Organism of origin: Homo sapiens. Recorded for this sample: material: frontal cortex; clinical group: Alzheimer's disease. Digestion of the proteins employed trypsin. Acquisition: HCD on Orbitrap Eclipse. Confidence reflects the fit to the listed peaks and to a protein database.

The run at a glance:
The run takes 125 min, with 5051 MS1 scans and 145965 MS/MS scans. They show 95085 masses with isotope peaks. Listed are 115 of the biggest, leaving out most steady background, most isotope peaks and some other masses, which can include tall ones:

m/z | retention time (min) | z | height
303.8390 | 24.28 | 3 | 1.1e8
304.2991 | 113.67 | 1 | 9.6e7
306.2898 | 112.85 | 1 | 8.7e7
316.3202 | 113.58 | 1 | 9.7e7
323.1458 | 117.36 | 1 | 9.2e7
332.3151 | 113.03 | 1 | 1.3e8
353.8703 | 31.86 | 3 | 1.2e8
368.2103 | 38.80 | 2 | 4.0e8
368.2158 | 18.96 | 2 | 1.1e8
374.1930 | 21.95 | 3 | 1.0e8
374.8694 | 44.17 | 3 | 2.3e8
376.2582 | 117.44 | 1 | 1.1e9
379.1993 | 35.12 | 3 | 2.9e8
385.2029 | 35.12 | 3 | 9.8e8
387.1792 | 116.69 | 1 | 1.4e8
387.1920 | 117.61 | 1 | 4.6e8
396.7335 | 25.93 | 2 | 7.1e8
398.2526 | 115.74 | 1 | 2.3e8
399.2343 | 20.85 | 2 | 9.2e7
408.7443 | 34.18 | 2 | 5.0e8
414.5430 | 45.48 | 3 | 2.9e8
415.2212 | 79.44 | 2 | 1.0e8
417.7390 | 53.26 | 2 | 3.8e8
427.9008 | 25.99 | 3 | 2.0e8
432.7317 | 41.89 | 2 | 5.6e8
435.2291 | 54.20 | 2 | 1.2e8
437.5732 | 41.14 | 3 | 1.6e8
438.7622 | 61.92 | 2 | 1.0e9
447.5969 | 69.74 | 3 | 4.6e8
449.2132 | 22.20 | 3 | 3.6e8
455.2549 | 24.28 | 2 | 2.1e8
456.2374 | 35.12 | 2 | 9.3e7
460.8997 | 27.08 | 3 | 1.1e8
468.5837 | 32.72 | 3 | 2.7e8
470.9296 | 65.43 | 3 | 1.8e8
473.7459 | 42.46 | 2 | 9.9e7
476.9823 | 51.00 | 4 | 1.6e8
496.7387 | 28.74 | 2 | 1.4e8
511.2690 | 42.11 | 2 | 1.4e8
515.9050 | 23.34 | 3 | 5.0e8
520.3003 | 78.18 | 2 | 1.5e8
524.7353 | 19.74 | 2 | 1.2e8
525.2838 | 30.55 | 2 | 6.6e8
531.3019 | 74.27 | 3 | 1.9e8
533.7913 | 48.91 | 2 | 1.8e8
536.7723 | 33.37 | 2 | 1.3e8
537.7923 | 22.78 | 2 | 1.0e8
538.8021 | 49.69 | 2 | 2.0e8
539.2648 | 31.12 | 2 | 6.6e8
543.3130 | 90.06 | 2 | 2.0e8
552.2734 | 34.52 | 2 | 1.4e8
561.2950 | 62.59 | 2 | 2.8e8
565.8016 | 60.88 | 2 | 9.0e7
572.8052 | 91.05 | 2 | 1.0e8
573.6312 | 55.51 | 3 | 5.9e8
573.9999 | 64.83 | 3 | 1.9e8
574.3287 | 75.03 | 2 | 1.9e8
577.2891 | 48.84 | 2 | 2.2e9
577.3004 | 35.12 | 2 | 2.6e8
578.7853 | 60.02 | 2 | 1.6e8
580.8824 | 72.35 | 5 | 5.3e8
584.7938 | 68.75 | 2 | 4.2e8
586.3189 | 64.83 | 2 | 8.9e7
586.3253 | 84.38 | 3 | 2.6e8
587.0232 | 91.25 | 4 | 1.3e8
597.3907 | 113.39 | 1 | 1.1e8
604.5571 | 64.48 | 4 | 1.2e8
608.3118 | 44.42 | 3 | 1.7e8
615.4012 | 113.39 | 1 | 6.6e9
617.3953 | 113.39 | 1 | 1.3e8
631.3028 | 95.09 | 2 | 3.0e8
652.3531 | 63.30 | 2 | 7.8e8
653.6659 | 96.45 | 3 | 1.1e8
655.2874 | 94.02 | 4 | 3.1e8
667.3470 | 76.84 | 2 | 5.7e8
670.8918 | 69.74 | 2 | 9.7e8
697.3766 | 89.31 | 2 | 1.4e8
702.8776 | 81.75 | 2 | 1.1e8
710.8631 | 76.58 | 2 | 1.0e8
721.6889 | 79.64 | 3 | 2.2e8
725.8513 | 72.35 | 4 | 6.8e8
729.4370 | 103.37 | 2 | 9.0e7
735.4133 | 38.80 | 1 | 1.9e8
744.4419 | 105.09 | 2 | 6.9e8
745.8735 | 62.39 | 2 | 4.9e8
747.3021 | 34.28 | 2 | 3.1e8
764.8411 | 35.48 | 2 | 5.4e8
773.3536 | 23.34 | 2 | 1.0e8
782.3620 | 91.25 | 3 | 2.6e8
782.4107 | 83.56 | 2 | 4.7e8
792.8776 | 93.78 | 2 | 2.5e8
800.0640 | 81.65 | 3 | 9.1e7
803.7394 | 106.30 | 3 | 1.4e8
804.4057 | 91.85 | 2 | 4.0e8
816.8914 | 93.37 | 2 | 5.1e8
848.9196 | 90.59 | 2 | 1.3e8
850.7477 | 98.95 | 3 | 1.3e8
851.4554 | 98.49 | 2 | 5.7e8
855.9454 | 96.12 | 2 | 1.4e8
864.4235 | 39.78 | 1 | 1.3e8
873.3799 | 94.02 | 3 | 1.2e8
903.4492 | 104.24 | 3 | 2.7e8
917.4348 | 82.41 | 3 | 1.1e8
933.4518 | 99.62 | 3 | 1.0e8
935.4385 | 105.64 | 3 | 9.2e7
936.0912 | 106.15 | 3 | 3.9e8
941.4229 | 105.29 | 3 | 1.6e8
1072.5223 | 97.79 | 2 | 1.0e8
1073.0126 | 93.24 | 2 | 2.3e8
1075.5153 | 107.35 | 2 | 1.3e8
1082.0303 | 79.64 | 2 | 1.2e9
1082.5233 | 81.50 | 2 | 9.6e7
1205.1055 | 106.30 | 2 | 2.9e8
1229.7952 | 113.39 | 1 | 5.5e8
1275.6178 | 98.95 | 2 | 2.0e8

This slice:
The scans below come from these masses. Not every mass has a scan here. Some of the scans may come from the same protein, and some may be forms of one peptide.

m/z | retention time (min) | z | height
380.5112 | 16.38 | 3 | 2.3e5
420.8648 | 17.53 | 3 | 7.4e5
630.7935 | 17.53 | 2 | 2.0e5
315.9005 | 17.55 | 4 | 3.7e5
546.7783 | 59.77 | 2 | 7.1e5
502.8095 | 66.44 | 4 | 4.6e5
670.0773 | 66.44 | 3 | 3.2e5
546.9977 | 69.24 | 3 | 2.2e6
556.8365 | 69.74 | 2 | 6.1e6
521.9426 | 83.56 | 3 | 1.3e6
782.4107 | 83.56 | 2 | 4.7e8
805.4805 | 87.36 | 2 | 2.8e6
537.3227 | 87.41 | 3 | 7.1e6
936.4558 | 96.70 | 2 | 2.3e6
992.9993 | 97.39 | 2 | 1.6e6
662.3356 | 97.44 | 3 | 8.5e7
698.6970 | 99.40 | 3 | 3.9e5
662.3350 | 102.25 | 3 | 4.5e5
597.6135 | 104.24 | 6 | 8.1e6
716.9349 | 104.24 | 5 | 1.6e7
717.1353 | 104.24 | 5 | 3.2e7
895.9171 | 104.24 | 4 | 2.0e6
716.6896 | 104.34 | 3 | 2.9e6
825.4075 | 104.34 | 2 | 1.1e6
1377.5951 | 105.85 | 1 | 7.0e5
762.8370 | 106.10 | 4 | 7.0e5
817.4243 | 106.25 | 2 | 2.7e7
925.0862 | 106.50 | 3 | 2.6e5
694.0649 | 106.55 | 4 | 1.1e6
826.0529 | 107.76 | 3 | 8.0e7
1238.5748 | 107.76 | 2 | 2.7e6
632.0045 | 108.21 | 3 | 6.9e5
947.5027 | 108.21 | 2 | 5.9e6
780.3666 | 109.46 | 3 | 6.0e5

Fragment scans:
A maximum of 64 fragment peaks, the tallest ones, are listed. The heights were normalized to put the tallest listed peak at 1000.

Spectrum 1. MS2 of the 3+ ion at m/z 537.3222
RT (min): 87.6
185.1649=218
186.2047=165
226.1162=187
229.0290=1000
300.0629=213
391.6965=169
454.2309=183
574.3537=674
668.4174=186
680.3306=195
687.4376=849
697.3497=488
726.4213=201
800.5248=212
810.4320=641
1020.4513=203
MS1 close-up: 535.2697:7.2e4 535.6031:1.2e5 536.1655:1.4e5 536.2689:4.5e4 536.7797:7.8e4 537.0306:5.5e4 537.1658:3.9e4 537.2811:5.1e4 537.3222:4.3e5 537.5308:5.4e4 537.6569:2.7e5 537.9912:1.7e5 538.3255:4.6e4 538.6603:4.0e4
Candidates, best first:
1) DLKPENLLLASK[+27.9949]LK, 0.35
From: Calcium/calmodulin-dependent protein kinase type II subunit alpha (CAMK2A, Q9UQM7), if the peptide is right
Matched peaks: 454.2309: internal-PENL, 574.3537: y5, 687.4376: y6, 697.3497: b6, 800.5248: y7, 810.4320: b7

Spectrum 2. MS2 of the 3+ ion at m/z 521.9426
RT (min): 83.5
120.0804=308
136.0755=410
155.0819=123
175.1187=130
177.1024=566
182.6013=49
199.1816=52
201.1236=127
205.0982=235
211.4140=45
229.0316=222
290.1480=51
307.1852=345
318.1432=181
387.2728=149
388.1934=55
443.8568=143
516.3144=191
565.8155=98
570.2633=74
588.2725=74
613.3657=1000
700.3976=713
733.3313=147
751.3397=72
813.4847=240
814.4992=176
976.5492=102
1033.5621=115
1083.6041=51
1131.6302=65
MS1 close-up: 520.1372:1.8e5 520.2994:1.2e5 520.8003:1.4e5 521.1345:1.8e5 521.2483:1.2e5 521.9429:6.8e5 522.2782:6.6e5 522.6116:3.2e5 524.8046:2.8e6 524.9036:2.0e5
Candidates, best first:
1) GFAGTPGYLSPEVLR, 0.99
From: Calcium/calmodulin-dependent protein kinase type II subunit alpha (CAMK2A, Q9UQM7) (or a close relative)
Matched peaks: 120.0804: Imm-F, 136.0755: Imm-Y, 155.0819: internal-PG, 175.1187: y1, 177.1024: a2, 201.1236: internal-LS, 205.0982: b2, 307.1852: y5^2+, 318.1432: internal-PGY, 387.2728: y3, 516.3144: y4, 565.8155: y10^2+, 570.2633: b7-H2O, 588.2725: b7, 613.3657: y5, 700.3976: y6, 733.3313: b8-H2O, 751.3397: b8, 813.4847: y7, 976.5492: y8, 1033.5621: y9

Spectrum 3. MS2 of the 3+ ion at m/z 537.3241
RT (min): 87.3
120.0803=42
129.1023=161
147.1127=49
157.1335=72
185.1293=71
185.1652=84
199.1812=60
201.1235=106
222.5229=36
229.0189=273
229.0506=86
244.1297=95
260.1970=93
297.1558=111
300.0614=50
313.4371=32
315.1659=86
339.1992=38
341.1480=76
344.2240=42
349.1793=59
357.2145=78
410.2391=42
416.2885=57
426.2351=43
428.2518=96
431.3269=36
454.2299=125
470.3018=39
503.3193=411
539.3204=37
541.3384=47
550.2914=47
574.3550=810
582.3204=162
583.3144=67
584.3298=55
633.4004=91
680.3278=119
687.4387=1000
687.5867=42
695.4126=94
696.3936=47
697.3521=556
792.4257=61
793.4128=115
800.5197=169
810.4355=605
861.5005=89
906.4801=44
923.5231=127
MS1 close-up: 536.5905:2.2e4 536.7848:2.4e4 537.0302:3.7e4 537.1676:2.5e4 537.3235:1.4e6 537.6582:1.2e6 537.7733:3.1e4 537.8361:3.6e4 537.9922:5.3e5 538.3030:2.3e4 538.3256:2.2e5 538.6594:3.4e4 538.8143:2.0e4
Candidates, best first:
1) DLKPENLLLASK[+27.9949]LK, 0.90
From: Calcium/calmodulin-dependent protein kinase type II subunit alpha (CAMK2A, Q9UQM7)
Matched peaks: 129.1023: y1-H2O, 147.1127: y1, 157.1335: internal-LA-CO, 185.1293: internal-LA, 201.1235: a2, 244.1297: internal-SK[+27.9949], 260.1970: y2, 297.1558: internal-ASK[+27.9949]-H2O, 315.1659: internal-ASK[+27.9949], 339.1992: b3-H2O, 341.1480: internal-PEN, 344.2240: y6^2+, 349.1793: b6^2+, 357.2145: b3, 416.2885: y3, 428.2518: internal-LASK[+27.9949], 454.2299: internal-PENL, 503.3193: y4, 574.3550: y5, 583.3144: b5, 680.3278: b6-NH3, 687.4387: y6, 697.3521: b6, 792.4257: b7-H2O, 793.4128: b7-NH3, 800.5197: y7, 810.4355: b7, 923.5231: b8

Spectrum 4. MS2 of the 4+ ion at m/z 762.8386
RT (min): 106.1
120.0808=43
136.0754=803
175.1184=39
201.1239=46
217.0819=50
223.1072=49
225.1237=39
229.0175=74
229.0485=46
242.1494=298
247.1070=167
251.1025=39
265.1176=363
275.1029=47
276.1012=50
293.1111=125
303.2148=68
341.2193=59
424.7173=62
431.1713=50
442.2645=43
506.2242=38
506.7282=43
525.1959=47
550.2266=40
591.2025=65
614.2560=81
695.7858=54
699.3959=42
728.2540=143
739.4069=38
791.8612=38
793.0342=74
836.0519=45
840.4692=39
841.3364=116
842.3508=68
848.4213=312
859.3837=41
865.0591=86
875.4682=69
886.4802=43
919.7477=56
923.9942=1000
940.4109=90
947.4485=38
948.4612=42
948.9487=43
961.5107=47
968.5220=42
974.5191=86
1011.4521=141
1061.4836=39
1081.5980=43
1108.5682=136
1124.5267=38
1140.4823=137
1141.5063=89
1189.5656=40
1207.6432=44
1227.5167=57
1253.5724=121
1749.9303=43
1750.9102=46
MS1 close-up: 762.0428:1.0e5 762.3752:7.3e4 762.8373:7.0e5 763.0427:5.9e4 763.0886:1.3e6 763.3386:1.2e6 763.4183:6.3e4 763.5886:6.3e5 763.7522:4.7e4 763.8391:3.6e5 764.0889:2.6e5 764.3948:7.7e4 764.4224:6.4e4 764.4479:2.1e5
Candidates, best first:
1) EYYSEADASHC[+57.0215]IQQILEAVLHC[+57.0215]HQM[+15.9949], 0.98
From: Calcium/calmodulin-dependent protein kinase type II subunit alpha (CAMK2A, Q9UQM7) (or a close relative)
Matched peaks: 136.0754: Imm-Y, 265.1176: a2, 275.1029: b2-H2O, 276.1012: y2-H2O, 293.1111: b2, 431.1713: y3, 506.2242: y8^2+, 506.7282: y8^2+ isotope, 525.1959: b4-H2O, 591.2025: y4, 728.2540: y5, 793.0342: y20^3+, 836.0519: y21^3+, 841.3364: y6, 865.0591: y22^3+, 940.4109: y7, 947.4485: y8-CH4SO, 948.4612: y15^2+, 1011.4521: y8, 1140.4823: y9, 1253.5724: y10

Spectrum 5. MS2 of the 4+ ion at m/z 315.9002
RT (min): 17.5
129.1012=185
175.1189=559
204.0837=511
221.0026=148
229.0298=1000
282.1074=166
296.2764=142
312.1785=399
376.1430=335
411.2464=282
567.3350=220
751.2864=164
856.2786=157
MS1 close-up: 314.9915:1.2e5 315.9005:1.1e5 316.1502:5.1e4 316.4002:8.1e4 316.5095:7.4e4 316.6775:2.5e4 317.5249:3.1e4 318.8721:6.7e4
Candidates, best first:
1) HC[+57.0215]HQMGVVHR, 0.99
From: Calcium/calmodulin-dependent protein kinase type II subunit alpha (CAMK2A, Q9UQM7) (or a close relative)
Matched peaks: 175.1189: y1, 282.1074: b4^2+, 312.1785: y2, 376.1430: b6^2+, 411.2464: y3, 567.3350: y5, 751.2864: b6

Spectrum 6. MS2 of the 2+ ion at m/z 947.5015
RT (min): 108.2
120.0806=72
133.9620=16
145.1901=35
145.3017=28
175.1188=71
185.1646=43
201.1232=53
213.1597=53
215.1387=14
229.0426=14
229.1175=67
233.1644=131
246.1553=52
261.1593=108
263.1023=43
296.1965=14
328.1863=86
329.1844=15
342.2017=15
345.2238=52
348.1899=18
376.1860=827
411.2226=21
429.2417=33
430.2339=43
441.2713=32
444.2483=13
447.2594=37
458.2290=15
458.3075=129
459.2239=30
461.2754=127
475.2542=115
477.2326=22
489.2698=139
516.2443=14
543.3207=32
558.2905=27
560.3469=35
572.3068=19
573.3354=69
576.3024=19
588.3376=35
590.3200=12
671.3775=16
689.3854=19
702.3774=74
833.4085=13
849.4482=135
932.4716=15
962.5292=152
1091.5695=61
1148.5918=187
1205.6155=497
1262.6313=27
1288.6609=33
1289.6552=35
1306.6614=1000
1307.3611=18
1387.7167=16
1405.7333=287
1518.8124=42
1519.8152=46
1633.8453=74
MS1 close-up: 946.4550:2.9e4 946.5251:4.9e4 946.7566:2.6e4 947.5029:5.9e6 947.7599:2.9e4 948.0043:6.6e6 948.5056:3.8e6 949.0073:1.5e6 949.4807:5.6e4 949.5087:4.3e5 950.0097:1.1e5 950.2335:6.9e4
Candidates, best first:
1) IFDLVTGGELFEDIVAR, 0.99
From: Calcium/calmodulin-dependent protein kinase type II subunit alpha (CAMK2A, Q9UQM7)
Matched peaks: 120.0806: Imm-F, 175.1188: y1, 185.1646: internal-LV-CO, 201.1232: internal-VT, 213.1597: internal-LV, 229.1175: internal-DL, 233.1644: a2, 246.1553: y2, 261.1593: b2, 263.1023: internal-FD, 328.1863: internal-DLV, 345.2238: y3, 348.1899: a3, 376.1860: b3, 458.3075: y4, 461.2754: a4, 475.2542: internal-FDLV, 489.2698: b4, 560.3469: a5, 573.3354: y5, 588.3376: b5, 671.3775: b6-H2O, 689.3854: b6, 702.3774: y6, 849.4482: y7, 932.4716: b9, 962.5292: y8, 1091.5695: y9, 1148.5918: y10, 1205.6155: y11, 1288.6609: y12-H2O, 1289.6552: y12-H2O isotope, 1306.6614: y12, 1387.7167: y13-H2O, 1405.7333: y13, 1518.8124: y14, 1519.8152: y14 isotope, 1633.8453: y15

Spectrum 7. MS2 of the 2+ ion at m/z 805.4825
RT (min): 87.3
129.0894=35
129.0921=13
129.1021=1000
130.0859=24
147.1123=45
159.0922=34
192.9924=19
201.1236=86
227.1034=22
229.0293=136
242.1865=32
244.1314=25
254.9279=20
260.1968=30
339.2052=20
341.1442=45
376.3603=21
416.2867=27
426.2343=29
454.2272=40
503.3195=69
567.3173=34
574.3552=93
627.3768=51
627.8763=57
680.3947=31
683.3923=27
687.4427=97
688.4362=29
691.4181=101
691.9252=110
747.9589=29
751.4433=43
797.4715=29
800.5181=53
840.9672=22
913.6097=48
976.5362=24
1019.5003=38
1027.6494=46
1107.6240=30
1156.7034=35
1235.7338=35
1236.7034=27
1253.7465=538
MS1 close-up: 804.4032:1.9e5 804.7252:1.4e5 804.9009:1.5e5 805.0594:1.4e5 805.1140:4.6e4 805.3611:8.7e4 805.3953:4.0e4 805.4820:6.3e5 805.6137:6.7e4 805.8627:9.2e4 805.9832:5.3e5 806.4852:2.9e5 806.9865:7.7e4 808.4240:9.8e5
The same neutral mass as scan 3, at another charge and at about the same time. Shared peaks include scan 3's y1, y2, y3, y4, y5, y6 and y7.
Candidates, best first:
1) DLKPENLLLASK[+27.9949]LK, 0.75
2) DLKPENLLLAS[+27.9949]KLK, 0.15
Positional isomers that this scan does not fully resolve.
From: Calcium/calmodulin-dependent protein kinase type II subunit alpha (CAMK2A, Q9UQM7)
Matched peaks under the best match: 129.1021: y1-H2O, 130.0859: y1-NH3, 147.1123: y1, 201.1236: a2, 227.1034: internal-PE, 242.1865: y2-H2O, 244.1314: internal-SK[+27.9949], 260.1968: y2, 339.2052: b3-H2O, 341.1442: internal-PEN, 416.2867: y3, 454.2272: internal-PENL, 503.3195: y4, 567.3173: internal-PENLL, 574.3552: y5, 627.3768: y11^2+, 627.8763: y11^2+ isotope, 680.3947: internal-PENLLL, 687.4427: y6, 691.4181: y12^2+, 691.9252: y12^2+ isotope, 747.9589: y13^2+, 800.5181: y7, 913.6097: y8, 1027.6494: y9, 1156.7034: y10, 1235.7338: y11-H2O, 1253.7465: y11

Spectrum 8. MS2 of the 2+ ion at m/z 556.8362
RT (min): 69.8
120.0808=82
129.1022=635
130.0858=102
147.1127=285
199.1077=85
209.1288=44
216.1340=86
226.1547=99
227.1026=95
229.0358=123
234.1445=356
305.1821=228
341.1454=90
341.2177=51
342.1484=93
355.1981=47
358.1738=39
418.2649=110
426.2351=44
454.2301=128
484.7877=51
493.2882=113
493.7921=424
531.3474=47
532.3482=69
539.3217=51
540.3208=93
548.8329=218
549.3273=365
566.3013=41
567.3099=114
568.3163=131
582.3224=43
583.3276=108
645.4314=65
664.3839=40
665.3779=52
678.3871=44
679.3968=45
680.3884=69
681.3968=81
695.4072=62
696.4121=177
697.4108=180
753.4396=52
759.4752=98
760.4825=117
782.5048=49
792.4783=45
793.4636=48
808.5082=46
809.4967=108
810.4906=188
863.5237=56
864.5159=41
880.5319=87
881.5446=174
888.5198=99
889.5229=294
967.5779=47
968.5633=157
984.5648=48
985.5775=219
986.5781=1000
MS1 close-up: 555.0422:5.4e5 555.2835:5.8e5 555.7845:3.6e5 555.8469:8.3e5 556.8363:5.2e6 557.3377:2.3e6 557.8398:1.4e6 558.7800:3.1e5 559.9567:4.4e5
Candidates, best first:
1) KPENLLLASK, 0.99
From: Calcium/calmodulin-dependent protein kinase type II subunit alpha (CAMK2A, Q9UQM7) (or a close relative)
Matched peaks: 129.1022: y1-H2O, 130.0858: y1-NH3, 147.1127: y1, 209.1288: b2-NH3, 216.1340: y2-H2O, 226.1547: b2, 234.1445: y2, 305.1821: y3, 355.1981: b3, 418.2649: y4, 531.3474: y5, 582.3224: b5, 678.3871: b6-NH3, 695.4072: b6, 984.5648: y9

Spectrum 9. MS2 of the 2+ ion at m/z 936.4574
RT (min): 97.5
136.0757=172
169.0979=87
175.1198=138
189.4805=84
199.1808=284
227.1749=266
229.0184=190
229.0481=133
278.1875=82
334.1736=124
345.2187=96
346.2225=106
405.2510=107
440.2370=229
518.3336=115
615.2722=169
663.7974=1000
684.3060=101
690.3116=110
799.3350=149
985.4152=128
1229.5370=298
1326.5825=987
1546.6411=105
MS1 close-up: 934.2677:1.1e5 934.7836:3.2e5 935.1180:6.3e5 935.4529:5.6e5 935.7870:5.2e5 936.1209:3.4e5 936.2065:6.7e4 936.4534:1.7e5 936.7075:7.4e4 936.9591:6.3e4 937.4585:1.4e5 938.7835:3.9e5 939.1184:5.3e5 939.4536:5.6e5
Candidates, best first:
1) LLVGYPPFWDEDQHR, 0.99
From: Calcium/calmodulin-dependent protein kinase type II subunit alpha (CAMK2A, Q9UQM7) (or a close relative)
Matched peaks: 136.0757: Imm-Y, 175.1198: y1, 199.1808: a2, 227.1749: b2, 440.2370: y3, 615.2722: y9^2+, 663.7974: y10^2+, 684.3060: y5, 799.3350: y6, 985.4152: y7, 1229.5370: y9, 1326.5825: y10

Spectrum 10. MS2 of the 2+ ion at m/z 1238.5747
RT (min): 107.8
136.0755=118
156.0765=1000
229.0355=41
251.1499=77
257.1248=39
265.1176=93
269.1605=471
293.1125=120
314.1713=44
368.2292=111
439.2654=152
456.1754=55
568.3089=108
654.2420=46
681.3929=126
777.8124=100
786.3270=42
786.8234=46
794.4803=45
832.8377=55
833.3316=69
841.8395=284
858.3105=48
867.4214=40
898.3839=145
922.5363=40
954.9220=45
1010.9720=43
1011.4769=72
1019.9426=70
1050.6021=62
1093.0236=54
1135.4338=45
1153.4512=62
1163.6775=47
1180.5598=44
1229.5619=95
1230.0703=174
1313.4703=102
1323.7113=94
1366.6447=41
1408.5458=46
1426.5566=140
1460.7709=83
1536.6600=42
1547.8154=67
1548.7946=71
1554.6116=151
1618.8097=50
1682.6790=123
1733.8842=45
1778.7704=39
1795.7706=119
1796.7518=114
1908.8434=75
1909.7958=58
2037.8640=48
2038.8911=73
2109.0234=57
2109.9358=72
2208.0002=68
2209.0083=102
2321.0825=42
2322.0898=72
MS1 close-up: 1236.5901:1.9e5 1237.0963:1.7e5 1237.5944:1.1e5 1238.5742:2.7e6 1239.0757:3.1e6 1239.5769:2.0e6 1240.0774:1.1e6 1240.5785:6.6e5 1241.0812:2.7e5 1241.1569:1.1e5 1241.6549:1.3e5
Compared with scan 4, this peptide measures about 572.19 Da lighter. The peaks in common include that scan's b2. Shifted by that mass: that scan's y7 to 368.2292 (y3 here), y8 to 439.2654 (y4 here), y10 to 681.3929 (y6 here).
Candidates, best first:
1) EYYSEADASHC[+57.0215]IQQILEAVLH, 0.99
From: Calcium/calmodulin-dependent protein kinase type II subunit alpha (CAMK2A, Q9UQM7) (or a close relative)
Matched peaks: 136.0755: Imm-Y, 156.0765: y1, 251.1499: y2-H2O, 257.1248: internal-QQ, 265.1176: a2, 269.1605: y2, 293.1125: b2, 314.1713: internal-LEA, 368.2292: y3, 439.2654: y4, 456.1754: b3, 568.3089: y5, 654.2420: b5-H2O, 681.3929: y6, 777.8124: b13^2+, 794.4803: y7, 832.8377: b14-H2O^2+, 833.3316: b14-NH3^2+, 841.8395: b14^2+, 858.3105: b7, 898.3839: b15^2+, 922.5363: y8, 954.9220: b16^2+, 1050.6021: y9, 1135.4338: b10-H2O, 1153.4512: b10, 1163.6775: y10, 1229.5619: prec-H2O^2+, 1230.0703: prec-NH3^2+, 1313.4703: b11, 1323.7113: y11, 1408.5458: b12-H2O, 1426.5566: b12, 1460.7709: y12, 1547.8154: y13, 1554.6116: b13, 1682.6790: b14, 1733.8842: y15, 1795.7706: b15, 1908.8434: b16, 2037.8640: b17, 2208.0002: b19, 2209.0083: b19 isotope, 2321.0825: b20, 2322.0898: b20 isotope

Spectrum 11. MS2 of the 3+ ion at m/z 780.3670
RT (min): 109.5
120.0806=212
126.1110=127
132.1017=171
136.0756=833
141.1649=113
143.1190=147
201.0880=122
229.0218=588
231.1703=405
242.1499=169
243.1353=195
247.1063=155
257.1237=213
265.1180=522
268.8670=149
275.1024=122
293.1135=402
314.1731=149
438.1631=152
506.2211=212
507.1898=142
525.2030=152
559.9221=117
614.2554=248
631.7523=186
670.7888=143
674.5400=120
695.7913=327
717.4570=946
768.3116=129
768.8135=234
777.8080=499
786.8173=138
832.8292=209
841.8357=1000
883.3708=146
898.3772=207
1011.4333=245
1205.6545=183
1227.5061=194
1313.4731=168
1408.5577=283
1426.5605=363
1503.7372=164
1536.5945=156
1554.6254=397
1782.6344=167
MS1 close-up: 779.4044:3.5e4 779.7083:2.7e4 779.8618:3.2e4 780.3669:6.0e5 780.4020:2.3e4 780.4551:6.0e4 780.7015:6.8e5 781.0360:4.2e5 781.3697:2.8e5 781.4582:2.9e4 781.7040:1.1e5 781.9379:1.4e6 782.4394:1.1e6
Relative to scan 10, the neutral mass is about 137.06 Da lighter. Shared peaks include that scan's b2, b11, b12, b13, b13^2+, b14^2+ and b15^2+. Shifted by that mass: scan 10's y2 to 132.1017 (y1 here), y3 to 231.1703 (y2 here).
Candidates, best first:
1) EYYSEADASHC[+57.0215]IQQILEAVL, 0.90
From: Calcium/calmodulin-dependent protein kinase type II subunit alpha (CAMK2A, Q9UQM7) (or a close relative)
Matched peaks: 132.1017: y1, 136.0756: Imm-Y, 201.0880: internal-EA, 231.1703: y2, 242.1499: internal-IQ, 243.1353: internal-LE, 257.1237: internal-QQ, 265.1180: a2, 275.1024: b2-H2O, 293.1135: b2, 314.1731: internal-LEA, 438.1631: b3-H2O, 525.2030: b4-H2O, 768.8135: b13-H2O^2+, 777.8080: b13^2+, 832.8292: b14-H2O^2+, 841.8357: b14^2+, 898.3772: b15^2+, 1313.4731: b11, 1408.5577: b12-H2O, 1426.5605: b12, 1536.5945: b13-H2O, 1554.6254: b13

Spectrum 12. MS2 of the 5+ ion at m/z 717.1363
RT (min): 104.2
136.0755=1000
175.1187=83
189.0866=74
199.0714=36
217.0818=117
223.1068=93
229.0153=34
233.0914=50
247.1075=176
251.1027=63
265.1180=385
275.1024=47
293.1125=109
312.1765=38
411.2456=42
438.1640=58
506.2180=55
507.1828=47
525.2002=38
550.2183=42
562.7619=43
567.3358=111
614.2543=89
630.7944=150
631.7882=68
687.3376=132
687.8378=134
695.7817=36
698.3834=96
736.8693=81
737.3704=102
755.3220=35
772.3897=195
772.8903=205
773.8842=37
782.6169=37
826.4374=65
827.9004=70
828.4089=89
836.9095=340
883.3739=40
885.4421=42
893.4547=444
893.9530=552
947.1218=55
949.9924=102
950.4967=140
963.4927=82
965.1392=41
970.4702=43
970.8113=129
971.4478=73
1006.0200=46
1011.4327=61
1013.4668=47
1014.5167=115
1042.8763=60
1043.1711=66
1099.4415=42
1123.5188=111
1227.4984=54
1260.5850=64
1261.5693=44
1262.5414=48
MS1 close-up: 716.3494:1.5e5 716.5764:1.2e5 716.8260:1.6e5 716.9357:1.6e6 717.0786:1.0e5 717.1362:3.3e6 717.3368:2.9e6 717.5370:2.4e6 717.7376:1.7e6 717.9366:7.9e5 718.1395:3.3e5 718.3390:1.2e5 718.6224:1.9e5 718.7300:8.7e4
Candidates, best first:
1) EYYSEADASHC[+57.0215]IQQILEAVLHC[+57.0215]HQMGVVHR picked at isotope +1, 0.80
2) EYYSEADASHC[+57.0215]IQQ[+0.9840]ILEAVLHC[+57.0215]HQMGVVHR, 0.05
The extra dalton could be deamidation or an isotope peak.
From: Calcium/calmodulin-dependent protein kinase type II subunit alpha (CAMK2A, Q9UQM7) (or a close relative)
Matched peaks under the best match: 136.0755: Imm-Y, 175.1187: y1, 189.0866: internal-SE-CO, 199.0714: internal-SE-H2O, 217.0818: internal-SE, 223.1068: internal-YS-CO, 233.0914: internal-YS-H2O, 251.1027: internal-YS, 265.1180: a2, 275.1024: b2-H2O, 293.1125: b2, 312.1765: y2, 411.2456: y3, 438.1640: b3-H2O, 525.2002: b4-H2O, 567.3358: y5, 630.7944: y10^2+, 687.3376: y11^2+, 687.8378: y11^2+ isotope, 698.3834: y6, 736.8693: y12^2+, 737.3704: y12^2+ isotope, 772.3897: y13^2+, 772.8903: y13^2+ isotope, 826.4374: y7, 827.9004: y14-H2O^2+, 828.4089: y14-H2O^2+ isotope, 836.9095: y14^2+, 893.4547: y15^2+, 893.9530: y15^2+ isotope, 949.9924: y16^2+, 950.4967: y16^2+ isotope, 963.4927: y8, 970.4702: y25^3+, 970.8113: y25^3+ isotope, 1123.5188: y9, 1260.5850: y10

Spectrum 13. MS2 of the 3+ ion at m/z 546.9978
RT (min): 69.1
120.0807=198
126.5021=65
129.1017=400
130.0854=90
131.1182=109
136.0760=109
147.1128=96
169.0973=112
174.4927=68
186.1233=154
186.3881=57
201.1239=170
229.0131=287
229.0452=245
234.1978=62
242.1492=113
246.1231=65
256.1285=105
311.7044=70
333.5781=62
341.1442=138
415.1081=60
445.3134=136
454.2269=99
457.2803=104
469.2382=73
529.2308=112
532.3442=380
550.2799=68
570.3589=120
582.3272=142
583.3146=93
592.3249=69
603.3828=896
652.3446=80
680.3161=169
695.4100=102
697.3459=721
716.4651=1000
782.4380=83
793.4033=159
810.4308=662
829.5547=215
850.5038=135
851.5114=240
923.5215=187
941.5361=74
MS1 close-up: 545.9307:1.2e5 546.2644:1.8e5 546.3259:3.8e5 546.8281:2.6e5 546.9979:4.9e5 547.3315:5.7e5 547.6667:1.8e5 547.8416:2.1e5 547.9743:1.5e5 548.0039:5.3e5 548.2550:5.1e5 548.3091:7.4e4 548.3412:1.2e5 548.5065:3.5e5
Relative to scan 3, this peptide measures about 29.02 Da heavier. Recurring here: scan 3's b5, b6, b7, b8 and y1. Shifted by that mass: scan 3's y3 to 445.3134, y4 to 532.3442, y5 to 603.3828, y6 to 716.4651, y7 to 829.5547.
Candidates, best first:
1) DLKPENLLLASK[+57.0215]LK, 0.75
From: Calcium/calmodulin-dependent protein kinase type II subunit alpha (CAMK2A, Q9UQM7), if the peptide is right
Matched peaks: 129.1017: y1-H2O, 130.0854: y1-NH3, 147.1128: y1, 201.1239: a2, 341.1442: internal-PEN, 445.3134: y3, 454.2269: internal-PENL, 457.2803: internal-LASK[+57.0215], 469.2382: internal-KPEN, 532.3442: y4, 583.3146: b5, 603.3828: y5, 680.3161: b6-NH3, 697.3459: b6, 716.4651: y6, 782.4380: a7, 793.4033: b7-NH3, 810.4308: b7, 829.5547: y7, 923.5215: b8

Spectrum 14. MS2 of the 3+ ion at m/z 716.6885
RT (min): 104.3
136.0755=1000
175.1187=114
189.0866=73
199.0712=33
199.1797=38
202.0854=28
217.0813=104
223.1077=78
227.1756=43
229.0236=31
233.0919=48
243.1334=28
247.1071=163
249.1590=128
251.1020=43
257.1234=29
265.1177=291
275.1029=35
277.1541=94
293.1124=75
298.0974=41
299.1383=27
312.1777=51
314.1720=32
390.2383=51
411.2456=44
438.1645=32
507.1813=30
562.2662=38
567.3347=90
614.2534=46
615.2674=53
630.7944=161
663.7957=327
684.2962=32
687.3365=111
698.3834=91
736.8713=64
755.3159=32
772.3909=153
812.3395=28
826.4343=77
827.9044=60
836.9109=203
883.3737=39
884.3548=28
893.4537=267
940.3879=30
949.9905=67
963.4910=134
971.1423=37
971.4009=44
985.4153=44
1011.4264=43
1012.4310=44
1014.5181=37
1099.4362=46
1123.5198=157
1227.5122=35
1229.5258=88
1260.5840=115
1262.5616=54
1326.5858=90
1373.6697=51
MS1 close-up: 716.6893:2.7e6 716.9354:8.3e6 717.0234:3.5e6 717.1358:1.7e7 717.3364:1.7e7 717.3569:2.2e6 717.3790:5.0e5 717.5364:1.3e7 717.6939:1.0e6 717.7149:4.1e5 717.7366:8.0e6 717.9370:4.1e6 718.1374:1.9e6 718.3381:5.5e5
Compared with scan 9, this peptide measures about 276.14 Da heavier. The peaks in common include scan 9's y1, y7, y9, y9^2+, y10 and y10^2+.
Candidates, best first:
1) YILLVGYPPFWDEDQHR, 0.99
From: Calcium/calmodulin-dependent protein kinase type II subunit alpha (CAMK2A, Q9UQM7) (or a close relative)
Matched peaks: 136.0755: Imm-Y, 175.1187: y1, 249.1590: a2, 277.1541: b2, 312.1777: y2, 390.2383: b3, 615.2674: y9^2+, 663.7957: y10^2+, 985.4153: y7, 1229.5258: y9, 1326.5858: y10

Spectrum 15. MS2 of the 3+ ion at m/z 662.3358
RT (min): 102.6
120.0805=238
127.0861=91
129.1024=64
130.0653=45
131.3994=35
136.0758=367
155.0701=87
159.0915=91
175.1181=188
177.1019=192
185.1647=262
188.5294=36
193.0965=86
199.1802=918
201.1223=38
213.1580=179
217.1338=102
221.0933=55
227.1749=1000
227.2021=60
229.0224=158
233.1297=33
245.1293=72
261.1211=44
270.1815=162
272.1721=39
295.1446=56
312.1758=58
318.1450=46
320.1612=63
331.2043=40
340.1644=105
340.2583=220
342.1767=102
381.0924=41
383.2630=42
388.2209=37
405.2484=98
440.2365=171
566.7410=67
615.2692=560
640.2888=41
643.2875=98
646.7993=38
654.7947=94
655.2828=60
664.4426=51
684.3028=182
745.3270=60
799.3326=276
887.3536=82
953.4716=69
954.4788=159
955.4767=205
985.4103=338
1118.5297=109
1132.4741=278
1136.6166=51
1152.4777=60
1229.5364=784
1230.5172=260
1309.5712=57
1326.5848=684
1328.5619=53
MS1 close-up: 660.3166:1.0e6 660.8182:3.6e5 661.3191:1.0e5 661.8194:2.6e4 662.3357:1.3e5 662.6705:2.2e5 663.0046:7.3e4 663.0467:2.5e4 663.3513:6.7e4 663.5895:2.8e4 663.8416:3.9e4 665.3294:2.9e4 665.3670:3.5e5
Against scan 9, the neutral mass is about 113.09 Da heavier. The peaks in common include that scan's y1, y3, y5, y6, y7, y9, y9^2+ and y10.
Candidates, best first:
1) ILLVGYPPFWDEDQHR, 0.99
From: Calcium/calmodulin-dependent protein kinase type II subunit alpha (CAMK2A, Q9UQM7) (or a close relative)
Matched peaks: 120.0805: Imm-F, 136.0758: Imm-Y, 159.0915: Imm-W, 175.1181: y1, 185.1647: internal-LV-CO, 193.0965: internal-GY-CO, 199.1802: a2, 213.1580: internal-LV, 217.1338: internal-PF-CO, 221.0933: internal-GY, 227.1749: b2, 233.1297: internal-YP-CO, 245.1293: internal-PF, 261.1211: internal-YP, 270.1815: internal-LVG, 312.1758: y2, 318.1450: internal-GYP, 320.1612: internal-VGY, 340.2583: b3, 383.2630: internal-LLVG, 440.2365: y3, 566.7410: y8^2+, 615.2692: y9^2+, 643.2875: internal-PPFWD, 654.7947: y10-H2O^2+, 655.2828: y10-NH3^2+, 684.3028: y5, 745.3270: y11^2+, 799.3326: y6, 985.4103: y7, 1132.4741: y8, 1229.5364: y9, 1309.5712: y10-NH3, 1326.5848: y10

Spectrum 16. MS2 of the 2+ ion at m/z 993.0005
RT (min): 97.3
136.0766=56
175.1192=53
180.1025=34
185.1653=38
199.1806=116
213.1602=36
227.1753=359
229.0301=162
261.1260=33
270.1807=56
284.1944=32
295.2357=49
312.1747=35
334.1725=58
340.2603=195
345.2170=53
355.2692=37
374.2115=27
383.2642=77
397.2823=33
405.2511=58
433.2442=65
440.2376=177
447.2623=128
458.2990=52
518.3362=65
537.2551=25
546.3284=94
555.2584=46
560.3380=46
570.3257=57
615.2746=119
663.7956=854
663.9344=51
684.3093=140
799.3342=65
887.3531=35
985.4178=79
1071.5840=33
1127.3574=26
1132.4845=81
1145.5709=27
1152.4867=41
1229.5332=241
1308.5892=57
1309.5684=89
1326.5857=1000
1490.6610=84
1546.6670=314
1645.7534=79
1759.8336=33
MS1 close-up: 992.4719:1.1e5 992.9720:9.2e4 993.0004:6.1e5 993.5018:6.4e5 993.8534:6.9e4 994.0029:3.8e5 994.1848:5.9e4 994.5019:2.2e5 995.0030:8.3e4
The same neutral mass as scan 15, in a different charge state, but 5 min earlier. The peaks in common include scan 15's y3, y5, y6, y7, y8, y9, y9^2+ and y10.
Candidates, best first:
1) ILLVGYPPFWDEDQHR, 0.99
From: Calcium/calmodulin-dependent protein kinase type II subunit alpha (CAMK2A, Q9UQM7) (or a close relative)
Matched peaks: 136.0766: Imm-Y, 175.1192: y1, 185.1653: internal-LV-CO, 199.1806: a2, 213.1602: internal-LV, 227.1753: b2, 261.1260: internal-YP, 270.1807: internal-LVG, 312.1747: y2, 340.2603: b3, 383.2642: internal-LLVG, 433.2442: internal-LVGY, 440.2376: y3, 537.2551: y4-H2O, 555.2584: y4, 615.2746: y9^2+, 663.7956: y10^2+, 684.3093: y5, 799.3342: y6, 985.4178: y7, 1132.4845: y8, 1229.5332: y9, 1308.5892: y10-H2O, 1309.5684: y10-NH3, 1326.5857: y10, 1546.6670: y12, 1645.7534: y13

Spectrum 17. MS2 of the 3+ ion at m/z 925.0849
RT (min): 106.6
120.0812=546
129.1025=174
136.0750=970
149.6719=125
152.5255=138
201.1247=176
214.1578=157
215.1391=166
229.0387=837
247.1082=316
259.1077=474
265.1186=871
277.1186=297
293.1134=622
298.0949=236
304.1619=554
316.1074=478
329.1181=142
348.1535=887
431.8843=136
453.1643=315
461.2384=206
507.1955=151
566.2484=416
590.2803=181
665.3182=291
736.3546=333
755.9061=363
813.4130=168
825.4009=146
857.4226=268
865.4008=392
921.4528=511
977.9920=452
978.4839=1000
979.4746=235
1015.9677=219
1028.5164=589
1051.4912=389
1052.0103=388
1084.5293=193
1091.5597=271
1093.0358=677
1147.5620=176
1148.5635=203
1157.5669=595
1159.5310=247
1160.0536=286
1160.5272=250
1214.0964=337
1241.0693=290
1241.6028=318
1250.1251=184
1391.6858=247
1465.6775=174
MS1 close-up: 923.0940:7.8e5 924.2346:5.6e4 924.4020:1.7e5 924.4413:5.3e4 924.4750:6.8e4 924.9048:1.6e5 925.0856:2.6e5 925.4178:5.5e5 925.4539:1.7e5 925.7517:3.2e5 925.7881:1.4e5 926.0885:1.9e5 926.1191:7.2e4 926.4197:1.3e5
Compared with scan 10, this peptide measures about 297.10 Da heavier. Recurring here: that scan's b2. Shifted by that mass: that scan's y1 to 453.1643 (y3 here), y2 to 566.2484 (y4 here), y3 to 665.3182 (y5 here), y4 to 736.3546 (y6 here), y5 to 865.4008 (y7 here).
Candidates, best first:
1) EYYSEADASHC[+57.0215]IQQILEAVLHC[+57.0215]H, 0.99
From: Calcium/calmodulin-dependent protein kinase type II subunit alpha (CAMK2A, Q9UQM7) (or a close relative)
Matched peaks: 136.0750: Imm-Y, 265.1186: a2, 293.1134: b2, 298.0949: y2-H2O, 316.1074: y2, 453.1643: y3, 566.2484: y4, 665.3182: y5, 736.3546: y6, 865.4008: y7, 978.4839: y8, 1015.9677: y17^2+, 1051.4912: y18^2+, 1091.5597: y9, 1159.5310: y20^2+, 1241.0693: y21^2+

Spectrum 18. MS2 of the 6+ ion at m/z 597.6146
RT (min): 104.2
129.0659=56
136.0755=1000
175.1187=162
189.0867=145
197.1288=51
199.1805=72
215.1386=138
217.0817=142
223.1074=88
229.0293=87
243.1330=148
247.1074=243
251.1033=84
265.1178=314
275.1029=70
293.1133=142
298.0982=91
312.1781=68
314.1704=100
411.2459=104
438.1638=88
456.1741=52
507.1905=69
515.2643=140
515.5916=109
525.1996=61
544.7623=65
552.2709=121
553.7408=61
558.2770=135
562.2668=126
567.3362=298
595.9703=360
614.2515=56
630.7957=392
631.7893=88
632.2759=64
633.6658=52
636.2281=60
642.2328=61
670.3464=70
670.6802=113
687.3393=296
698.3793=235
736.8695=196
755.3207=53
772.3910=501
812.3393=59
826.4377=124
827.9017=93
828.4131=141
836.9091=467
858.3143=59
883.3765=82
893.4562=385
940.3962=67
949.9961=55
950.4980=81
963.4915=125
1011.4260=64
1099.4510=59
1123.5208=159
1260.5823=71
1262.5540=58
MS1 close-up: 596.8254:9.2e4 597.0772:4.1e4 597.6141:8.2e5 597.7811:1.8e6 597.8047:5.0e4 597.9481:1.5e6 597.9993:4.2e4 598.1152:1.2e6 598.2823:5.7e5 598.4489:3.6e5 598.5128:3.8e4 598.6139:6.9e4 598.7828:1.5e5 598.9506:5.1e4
Relative to scan 17, the neutral mass is about 807.41 Da heavier. Shared peaks include scan 17's b2. Moved by the same mass: that scan's y2 to 1123.5208 (y9 here), y3 to 1260.5823 (y10 here).
Candidates, best first:
1) EYYSEADASHC[+57.0215]IQQILEAVLHC[+57.0215]HQMGVVHR, 0.99
From: Calcium/calmodulin-dependent protein kinase type II subunit alpha (CAMK2A, Q9UQM7) (or a close relative)
Matched peaks: 136.0755: Imm-Y, 175.1187: y1, 189.0867: internal-SE-CO, 215.1386: internal-LE-CO, 217.0817: internal-SE, 223.1074: internal-YS-CO, 243.1330: internal-LE, 251.1033: internal-YS, 265.1178: a2, 275.1029: b2-H2O, 293.1133: b2, 298.0982: internal-HC[+57.0215], 312.1781: y2, 314.1704: internal-LEA, 411.2459: y3, 438.1638: b3-H2O, 456.1741: b3, 515.2643: y13^3+, 525.1996: b4-H2O, 558.2770: y14^3+, 562.2668: y9^2+, 567.3362: y5, 595.9703: y15^3+, 630.7957: y10^2+, 633.6658: y16^3+, 687.3393: y11^2+, 698.3793: y6, 736.8695: y12^2+, 772.3910: y13^2+, 826.4377: y7, 827.9017: y14-H2O^2+, 836.9091: y14^2+, 858.3143: b7, 893.4562: y15^2+, 949.9961: y16^2+, 950.4980: y16^2+ isotope, 963.4915: y8, 1123.5208: y9, 1260.5823: y10

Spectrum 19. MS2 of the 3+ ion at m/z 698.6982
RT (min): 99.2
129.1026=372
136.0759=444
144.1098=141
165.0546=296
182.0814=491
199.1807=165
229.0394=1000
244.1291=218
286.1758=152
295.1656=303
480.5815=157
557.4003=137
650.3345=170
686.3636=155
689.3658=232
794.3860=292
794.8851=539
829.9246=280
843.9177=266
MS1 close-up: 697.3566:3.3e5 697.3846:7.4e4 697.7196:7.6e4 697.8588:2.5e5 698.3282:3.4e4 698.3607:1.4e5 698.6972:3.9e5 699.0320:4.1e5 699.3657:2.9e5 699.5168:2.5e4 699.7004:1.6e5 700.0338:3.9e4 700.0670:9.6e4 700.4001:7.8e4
Candidates, best first:
1) KDPYGKPVDIWAC[+57.0215]GVILY, 0.45
2) KDPYGKPVDLWAC[+57.0215]GVILY, 0.45
The sequence fits with Ile and with Leu.
From: Calcium/calmodulin-dependent protein kinase type II subunit alpha (CAMK2A, Q9UQM7) (or a close relative)
Matched peaks under the best match: 136.0759: Imm-Y, 182.0814: y1, 244.1291: b2, 295.1656: y2, 650.3345: b11^2+, 689.3658: b6, 794.3860: b14^2+, 794.8851: b14^2+ isotope, 843.9177: b15^2+

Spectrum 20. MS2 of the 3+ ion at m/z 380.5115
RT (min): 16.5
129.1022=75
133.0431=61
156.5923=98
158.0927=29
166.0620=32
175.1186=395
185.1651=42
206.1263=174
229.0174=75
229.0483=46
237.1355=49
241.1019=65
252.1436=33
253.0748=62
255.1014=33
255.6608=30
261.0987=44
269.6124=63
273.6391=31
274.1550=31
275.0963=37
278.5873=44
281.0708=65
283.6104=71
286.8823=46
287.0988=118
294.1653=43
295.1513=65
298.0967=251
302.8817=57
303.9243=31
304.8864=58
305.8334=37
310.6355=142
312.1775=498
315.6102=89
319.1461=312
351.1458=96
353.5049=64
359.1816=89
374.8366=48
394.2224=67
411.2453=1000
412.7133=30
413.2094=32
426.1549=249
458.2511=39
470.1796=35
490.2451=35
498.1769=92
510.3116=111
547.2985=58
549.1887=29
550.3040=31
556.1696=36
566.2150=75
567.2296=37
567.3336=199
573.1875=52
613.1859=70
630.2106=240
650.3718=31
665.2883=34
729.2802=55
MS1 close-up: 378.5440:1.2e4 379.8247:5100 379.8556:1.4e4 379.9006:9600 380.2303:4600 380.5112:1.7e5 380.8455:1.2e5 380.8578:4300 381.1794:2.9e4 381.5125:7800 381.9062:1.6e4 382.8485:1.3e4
Compared with scan 5, the neutral mass is about 121.06 Da lighter. Recurring here: that scan's y1, y2, y3 and y5. Moved by the same mass, divided by the ion's charge: scan 5's b6^2+ to 315.6102 (b5^2+ here).
Candidates, best first:
1) C[+57.0215]HQM[+15.9949]GVVHR, 0.99
From: Calcium/calmodulin-dependent protein kinase type II subunit alpha (CAMK2A, Q9UQM7) (or a close relative)
Matched peaks: 133.0431: a1, 156.5923: y2^2+, 158.0927: y1-NH3, 175.1186: y1, 206.1263: y3^2+, 237.1355: internal-VH, 255.6608: y4^2+, 278.5873: b4-NH3^2+, 287.0988: b4^2+, 294.1653: y2-H2O, 295.1513: y2-NH3, 298.0967: b2, 312.1775: y2, 315.6102: b5^2+, 374.8366: prec-NH3^3+, 394.2224: y3-NH3, 411.2453: y3, 413.2094: y7-NH3^2+, 426.1549: b3, 458.2511: y8-CH4SO^2+, 470.1796: internal-HQM[+15.9949]G, 490.2451: y8^2+, 510.3116: y4, 550.3040: y5-NH3, 566.2150: b5-CH4SO, 567.3336: y5, 573.1875: b4, 613.1859: b5-NH3, 630.2106: b5, 650.3718: y6-CH4SO, 729.2802: b6

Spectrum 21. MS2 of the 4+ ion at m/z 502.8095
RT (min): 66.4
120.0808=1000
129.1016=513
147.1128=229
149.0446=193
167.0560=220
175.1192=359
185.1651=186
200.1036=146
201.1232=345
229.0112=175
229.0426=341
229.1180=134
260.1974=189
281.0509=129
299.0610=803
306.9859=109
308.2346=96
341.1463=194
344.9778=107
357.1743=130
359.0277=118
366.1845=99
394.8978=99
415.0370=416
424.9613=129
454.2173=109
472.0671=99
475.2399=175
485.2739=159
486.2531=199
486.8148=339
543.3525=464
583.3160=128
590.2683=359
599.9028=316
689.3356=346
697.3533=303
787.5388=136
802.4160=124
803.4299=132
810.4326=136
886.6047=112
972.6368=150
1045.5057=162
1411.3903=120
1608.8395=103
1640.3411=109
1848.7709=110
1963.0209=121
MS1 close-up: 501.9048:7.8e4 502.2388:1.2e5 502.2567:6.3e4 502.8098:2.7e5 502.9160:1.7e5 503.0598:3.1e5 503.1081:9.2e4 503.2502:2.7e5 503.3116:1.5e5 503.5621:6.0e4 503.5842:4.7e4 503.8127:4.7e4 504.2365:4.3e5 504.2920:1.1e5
Relative to scan 3, this peptide measures about 398.26 Da heavier. The peaks in common include scan 3's b5, b6, b7 and y1. Shifted by that mass, divided by the ion's charge: that scan's y6^2+ to 543.3525 (y11^2+ here).
Candidates, best first:
1) DLKPENLLLASKLKGAAVK, 0.90
From: Calcium/calmodulin-dependent protein kinase type II subunit alpha (CAMK2A, Q9UQM7)
Matched peaks: 129.1016: y1-H2O, 147.1128: y1, 200.1036: internal-GAA, 201.1232: a2, 229.1180: b2, 341.1463: internal-PEN, 486.8148: y10^2+, 543.3525: y11^2+, 583.3160: b5, 599.9028: y12^2+, 697.3533: b6, 810.4326: b7, 972.6368: y10

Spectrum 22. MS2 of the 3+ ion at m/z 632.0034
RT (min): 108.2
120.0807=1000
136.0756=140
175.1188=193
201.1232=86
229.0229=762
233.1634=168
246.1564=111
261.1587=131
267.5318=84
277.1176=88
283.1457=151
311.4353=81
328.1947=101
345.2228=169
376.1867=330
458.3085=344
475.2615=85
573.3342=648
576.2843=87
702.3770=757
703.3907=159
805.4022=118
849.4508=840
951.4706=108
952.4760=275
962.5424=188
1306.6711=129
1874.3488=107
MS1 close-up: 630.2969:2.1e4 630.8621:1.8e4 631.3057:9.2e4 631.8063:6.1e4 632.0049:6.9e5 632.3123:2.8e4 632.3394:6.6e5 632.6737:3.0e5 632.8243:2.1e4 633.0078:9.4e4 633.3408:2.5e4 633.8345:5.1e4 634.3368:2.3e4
Same neutral mass as scan 6, in a different charge state and at about the same time. Shared peaks include that scan's y2, y3, y4, y5, y6, y7, y8 and y12.
Candidates, best first:
1) IFDLVTGGELFEDIVAR, 0.99
From: Calcium/calmodulin-dependent protein kinase type II subunit alpha (CAMK2A, Q9UQM7)
Matched peaks: 120.0807: Imm-F, 175.1188: y1, 201.1232: internal-VT, 233.1634: a2, 246.1564: y2, 261.1587: b2, 277.1176: internal-FE, 328.1947: y3-NH3, 345.2228: y3, 376.1867: b3, 458.3085: y4, 573.3342: y5, 702.3770: y6, 849.4508: y7, 962.5424: y8, 1306.6711: y12

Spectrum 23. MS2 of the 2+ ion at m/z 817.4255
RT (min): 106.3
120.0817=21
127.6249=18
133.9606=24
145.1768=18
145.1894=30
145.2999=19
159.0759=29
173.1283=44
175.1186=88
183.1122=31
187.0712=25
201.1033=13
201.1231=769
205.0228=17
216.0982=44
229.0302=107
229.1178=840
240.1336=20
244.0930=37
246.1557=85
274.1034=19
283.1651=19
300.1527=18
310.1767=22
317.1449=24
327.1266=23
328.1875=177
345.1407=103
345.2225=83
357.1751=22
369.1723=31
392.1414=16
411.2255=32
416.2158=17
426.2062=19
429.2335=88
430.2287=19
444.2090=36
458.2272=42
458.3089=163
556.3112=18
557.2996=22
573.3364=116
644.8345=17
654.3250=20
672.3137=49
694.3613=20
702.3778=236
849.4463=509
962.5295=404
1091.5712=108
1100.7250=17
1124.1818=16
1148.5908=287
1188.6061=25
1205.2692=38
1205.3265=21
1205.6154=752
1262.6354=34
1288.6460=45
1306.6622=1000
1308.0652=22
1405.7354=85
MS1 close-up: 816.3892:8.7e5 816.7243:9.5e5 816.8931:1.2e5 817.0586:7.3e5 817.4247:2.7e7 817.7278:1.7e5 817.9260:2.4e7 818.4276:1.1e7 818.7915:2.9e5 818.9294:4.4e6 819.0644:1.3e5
Compared with scan 22, the neutral mass is about 260.15 Da lighter. Recurring here: scan 22's y2, y3, y4, y5, y6, y7, y8 and y12.
Candidates, best first:
1) DLVTGGELFEDIVAR, 0.99
From: Calcium/calmodulin-dependent protein kinase type II subunit alpha (CAMK2A, Q9UQM7) (or a close relative)
Matched peaks: 120.0817: Imm-F, 159.0759: internal-TG, 175.1186: y1, 187.0712: internal-GE, 201.1231: a2, 216.0982: internal-TGG, 229.1178: b2, 244.0930: internal-GGE, 246.1557: y2, 300.1527: internal-GEL, 310.1767: b3-H2O, 328.1875: b3, 345.1407: internal-TGGE, 345.2225: y3, 357.1751: internal-GGEL, 392.1414: internal-FED, 411.2255: b4-H2O, 429.2335: b4, 458.3089: y4, 556.3112: y5-NH3, 573.3364: y5, 644.8345: y12-H2O^2+, 672.3137: b7, 694.3613: y13-H2O^2+, 702.3778: y6, 849.4463: y7, 962.5295: y8, 1091.5712: y9, 1148.5908: y10, 1205.6154: y11, 1288.6460: y12-H2O, 1306.6622: y12, 1405.7354: y13

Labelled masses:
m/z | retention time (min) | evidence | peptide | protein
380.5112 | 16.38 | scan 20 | C[+57.0215]HQM[+15.9949]GVVHR | CAMK2A (or a close relative)
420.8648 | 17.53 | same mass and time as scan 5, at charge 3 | HC[+57.0215]HQMGVVHR | CAMK2A (or a close relative)
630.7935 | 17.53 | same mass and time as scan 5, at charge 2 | HC[+57.0215]HQMGVVHR | CAMK2A (or a close relative)
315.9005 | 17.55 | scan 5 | HC[+57.0215]HQMGVVHR | CAMK2A (or a close relative)
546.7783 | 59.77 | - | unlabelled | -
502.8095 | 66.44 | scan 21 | DLKPENLLLASKLKGAAVK | CAMK2A
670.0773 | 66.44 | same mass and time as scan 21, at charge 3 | DLKPENLLLASKLKGAAVK | CAMK2A
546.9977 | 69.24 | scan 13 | DLKPENLLLASK[+57.0215]LK (uncertain) | CAMK2A, if the peptide is right
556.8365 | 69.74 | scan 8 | KPENLLLASK | CAMK2A (or a close relative)
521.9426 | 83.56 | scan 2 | GFAGTPGYLSPEVLR | CAMK2A (or a close relative)
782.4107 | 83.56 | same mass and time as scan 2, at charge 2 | GFAGTPGYLSPEVLR | CAMK2A (or a close relative)
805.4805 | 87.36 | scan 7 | DLKPENLLLASK[+27.9949]LK (site uncertain) | CAMK2A
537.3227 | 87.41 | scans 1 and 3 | DLKPENLLLASK[+27.9949]LK | CAMK2A
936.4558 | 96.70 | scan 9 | LLVGYPPFWDEDQHR | CAMK2A (or a close relative)
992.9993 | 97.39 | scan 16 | ILLVGYPPFWDEDQHR | CAMK2A (or a close relative)
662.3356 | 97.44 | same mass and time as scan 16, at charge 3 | ILLVGYPPFWDEDQHR | CAMK2A (or a close relative)
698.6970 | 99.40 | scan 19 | KDPYGKPVDIWAC[+57.0215]GVILY (I or L uncertain) | CAMK2A (or a close relative)
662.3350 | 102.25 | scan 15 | ILLVGYPPFWDEDQHR | CAMK2A (or a close relative)
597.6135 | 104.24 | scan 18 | EYYSEADASHC[+57.0215]IQQILEAVLHC[+57.0215]HQMGVVHR | CAMK2A (or a close relative)
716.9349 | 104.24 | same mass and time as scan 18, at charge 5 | EYYSEADASHC[+57.0215]IQQILEAVLHC[+57.0215]HQMGVVHR | CAMK2A (or a close relative)
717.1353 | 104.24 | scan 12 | EYYSEADASHC[+57.0215]IQQILEAVLHC[+57.0215]HQMGVVHR picked at isotope +1 (uncertain) | CAMK2A (or a close relative)
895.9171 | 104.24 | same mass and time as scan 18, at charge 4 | EYYSEADASHC[+57.0215]IQQILEAVLHC[+57.0215]HQMGVVHR | CAMK2A (or a close relative)
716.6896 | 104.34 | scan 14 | YILLVGYPPFWDEDQHR | CAMK2A (or a close relative)
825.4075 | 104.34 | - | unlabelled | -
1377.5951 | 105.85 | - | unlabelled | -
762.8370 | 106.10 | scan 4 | EYYSEADASHC[+57.0215]IQQILEAVLHC[+57.0215]HQM[+15.9949] | CAMK2A (or a close relative)
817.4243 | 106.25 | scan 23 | DLVTGGELFEDIVAR | CAMK2A (or a close relative)
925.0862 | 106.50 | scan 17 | EYYSEADASHC[+57.0215]IQQILEAVLHC[+57.0215]H | CAMK2A (or a close relative)
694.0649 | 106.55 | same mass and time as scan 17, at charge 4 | EYYSEADASHC[+57.0215]IQQILEAVLHC[+57.0215]H | CAMK2A (or a close relative)
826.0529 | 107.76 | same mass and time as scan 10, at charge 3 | EYYSEADASHC[+57.0215]IQQILEAVLH | CAMK2A (or a close relative)
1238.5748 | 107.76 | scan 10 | EYYSEADASHC[+57.0215]IQQILEAVLH | CAMK2A (or a close relative)
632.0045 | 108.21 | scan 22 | IFDLVTGGELFEDIVAR | CAMK2A
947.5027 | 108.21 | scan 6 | IFDLVTGGELFEDIVAR | CAMK2A
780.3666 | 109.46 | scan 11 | EYYSEADASHC[+57.0215]IQQILEAVL | CAMK2A (or a close relative)

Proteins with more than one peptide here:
- Scans 2, 3, 4, 5, 6, 7, 8, 9, 10, 11, 12, 14, 15, 16, 17, 18, 19, 20, 21, 22 and 23: 17 peptides of Calcium/calmodulin-dependent protein kinase type II subunit alpha (CAMK2A, Q9UQM7). These scans cover residues 88-153 and 172-220 of its 478 residues. 14 of the peptides could also come from a close relative. Scans 1 and 13 may belong here too.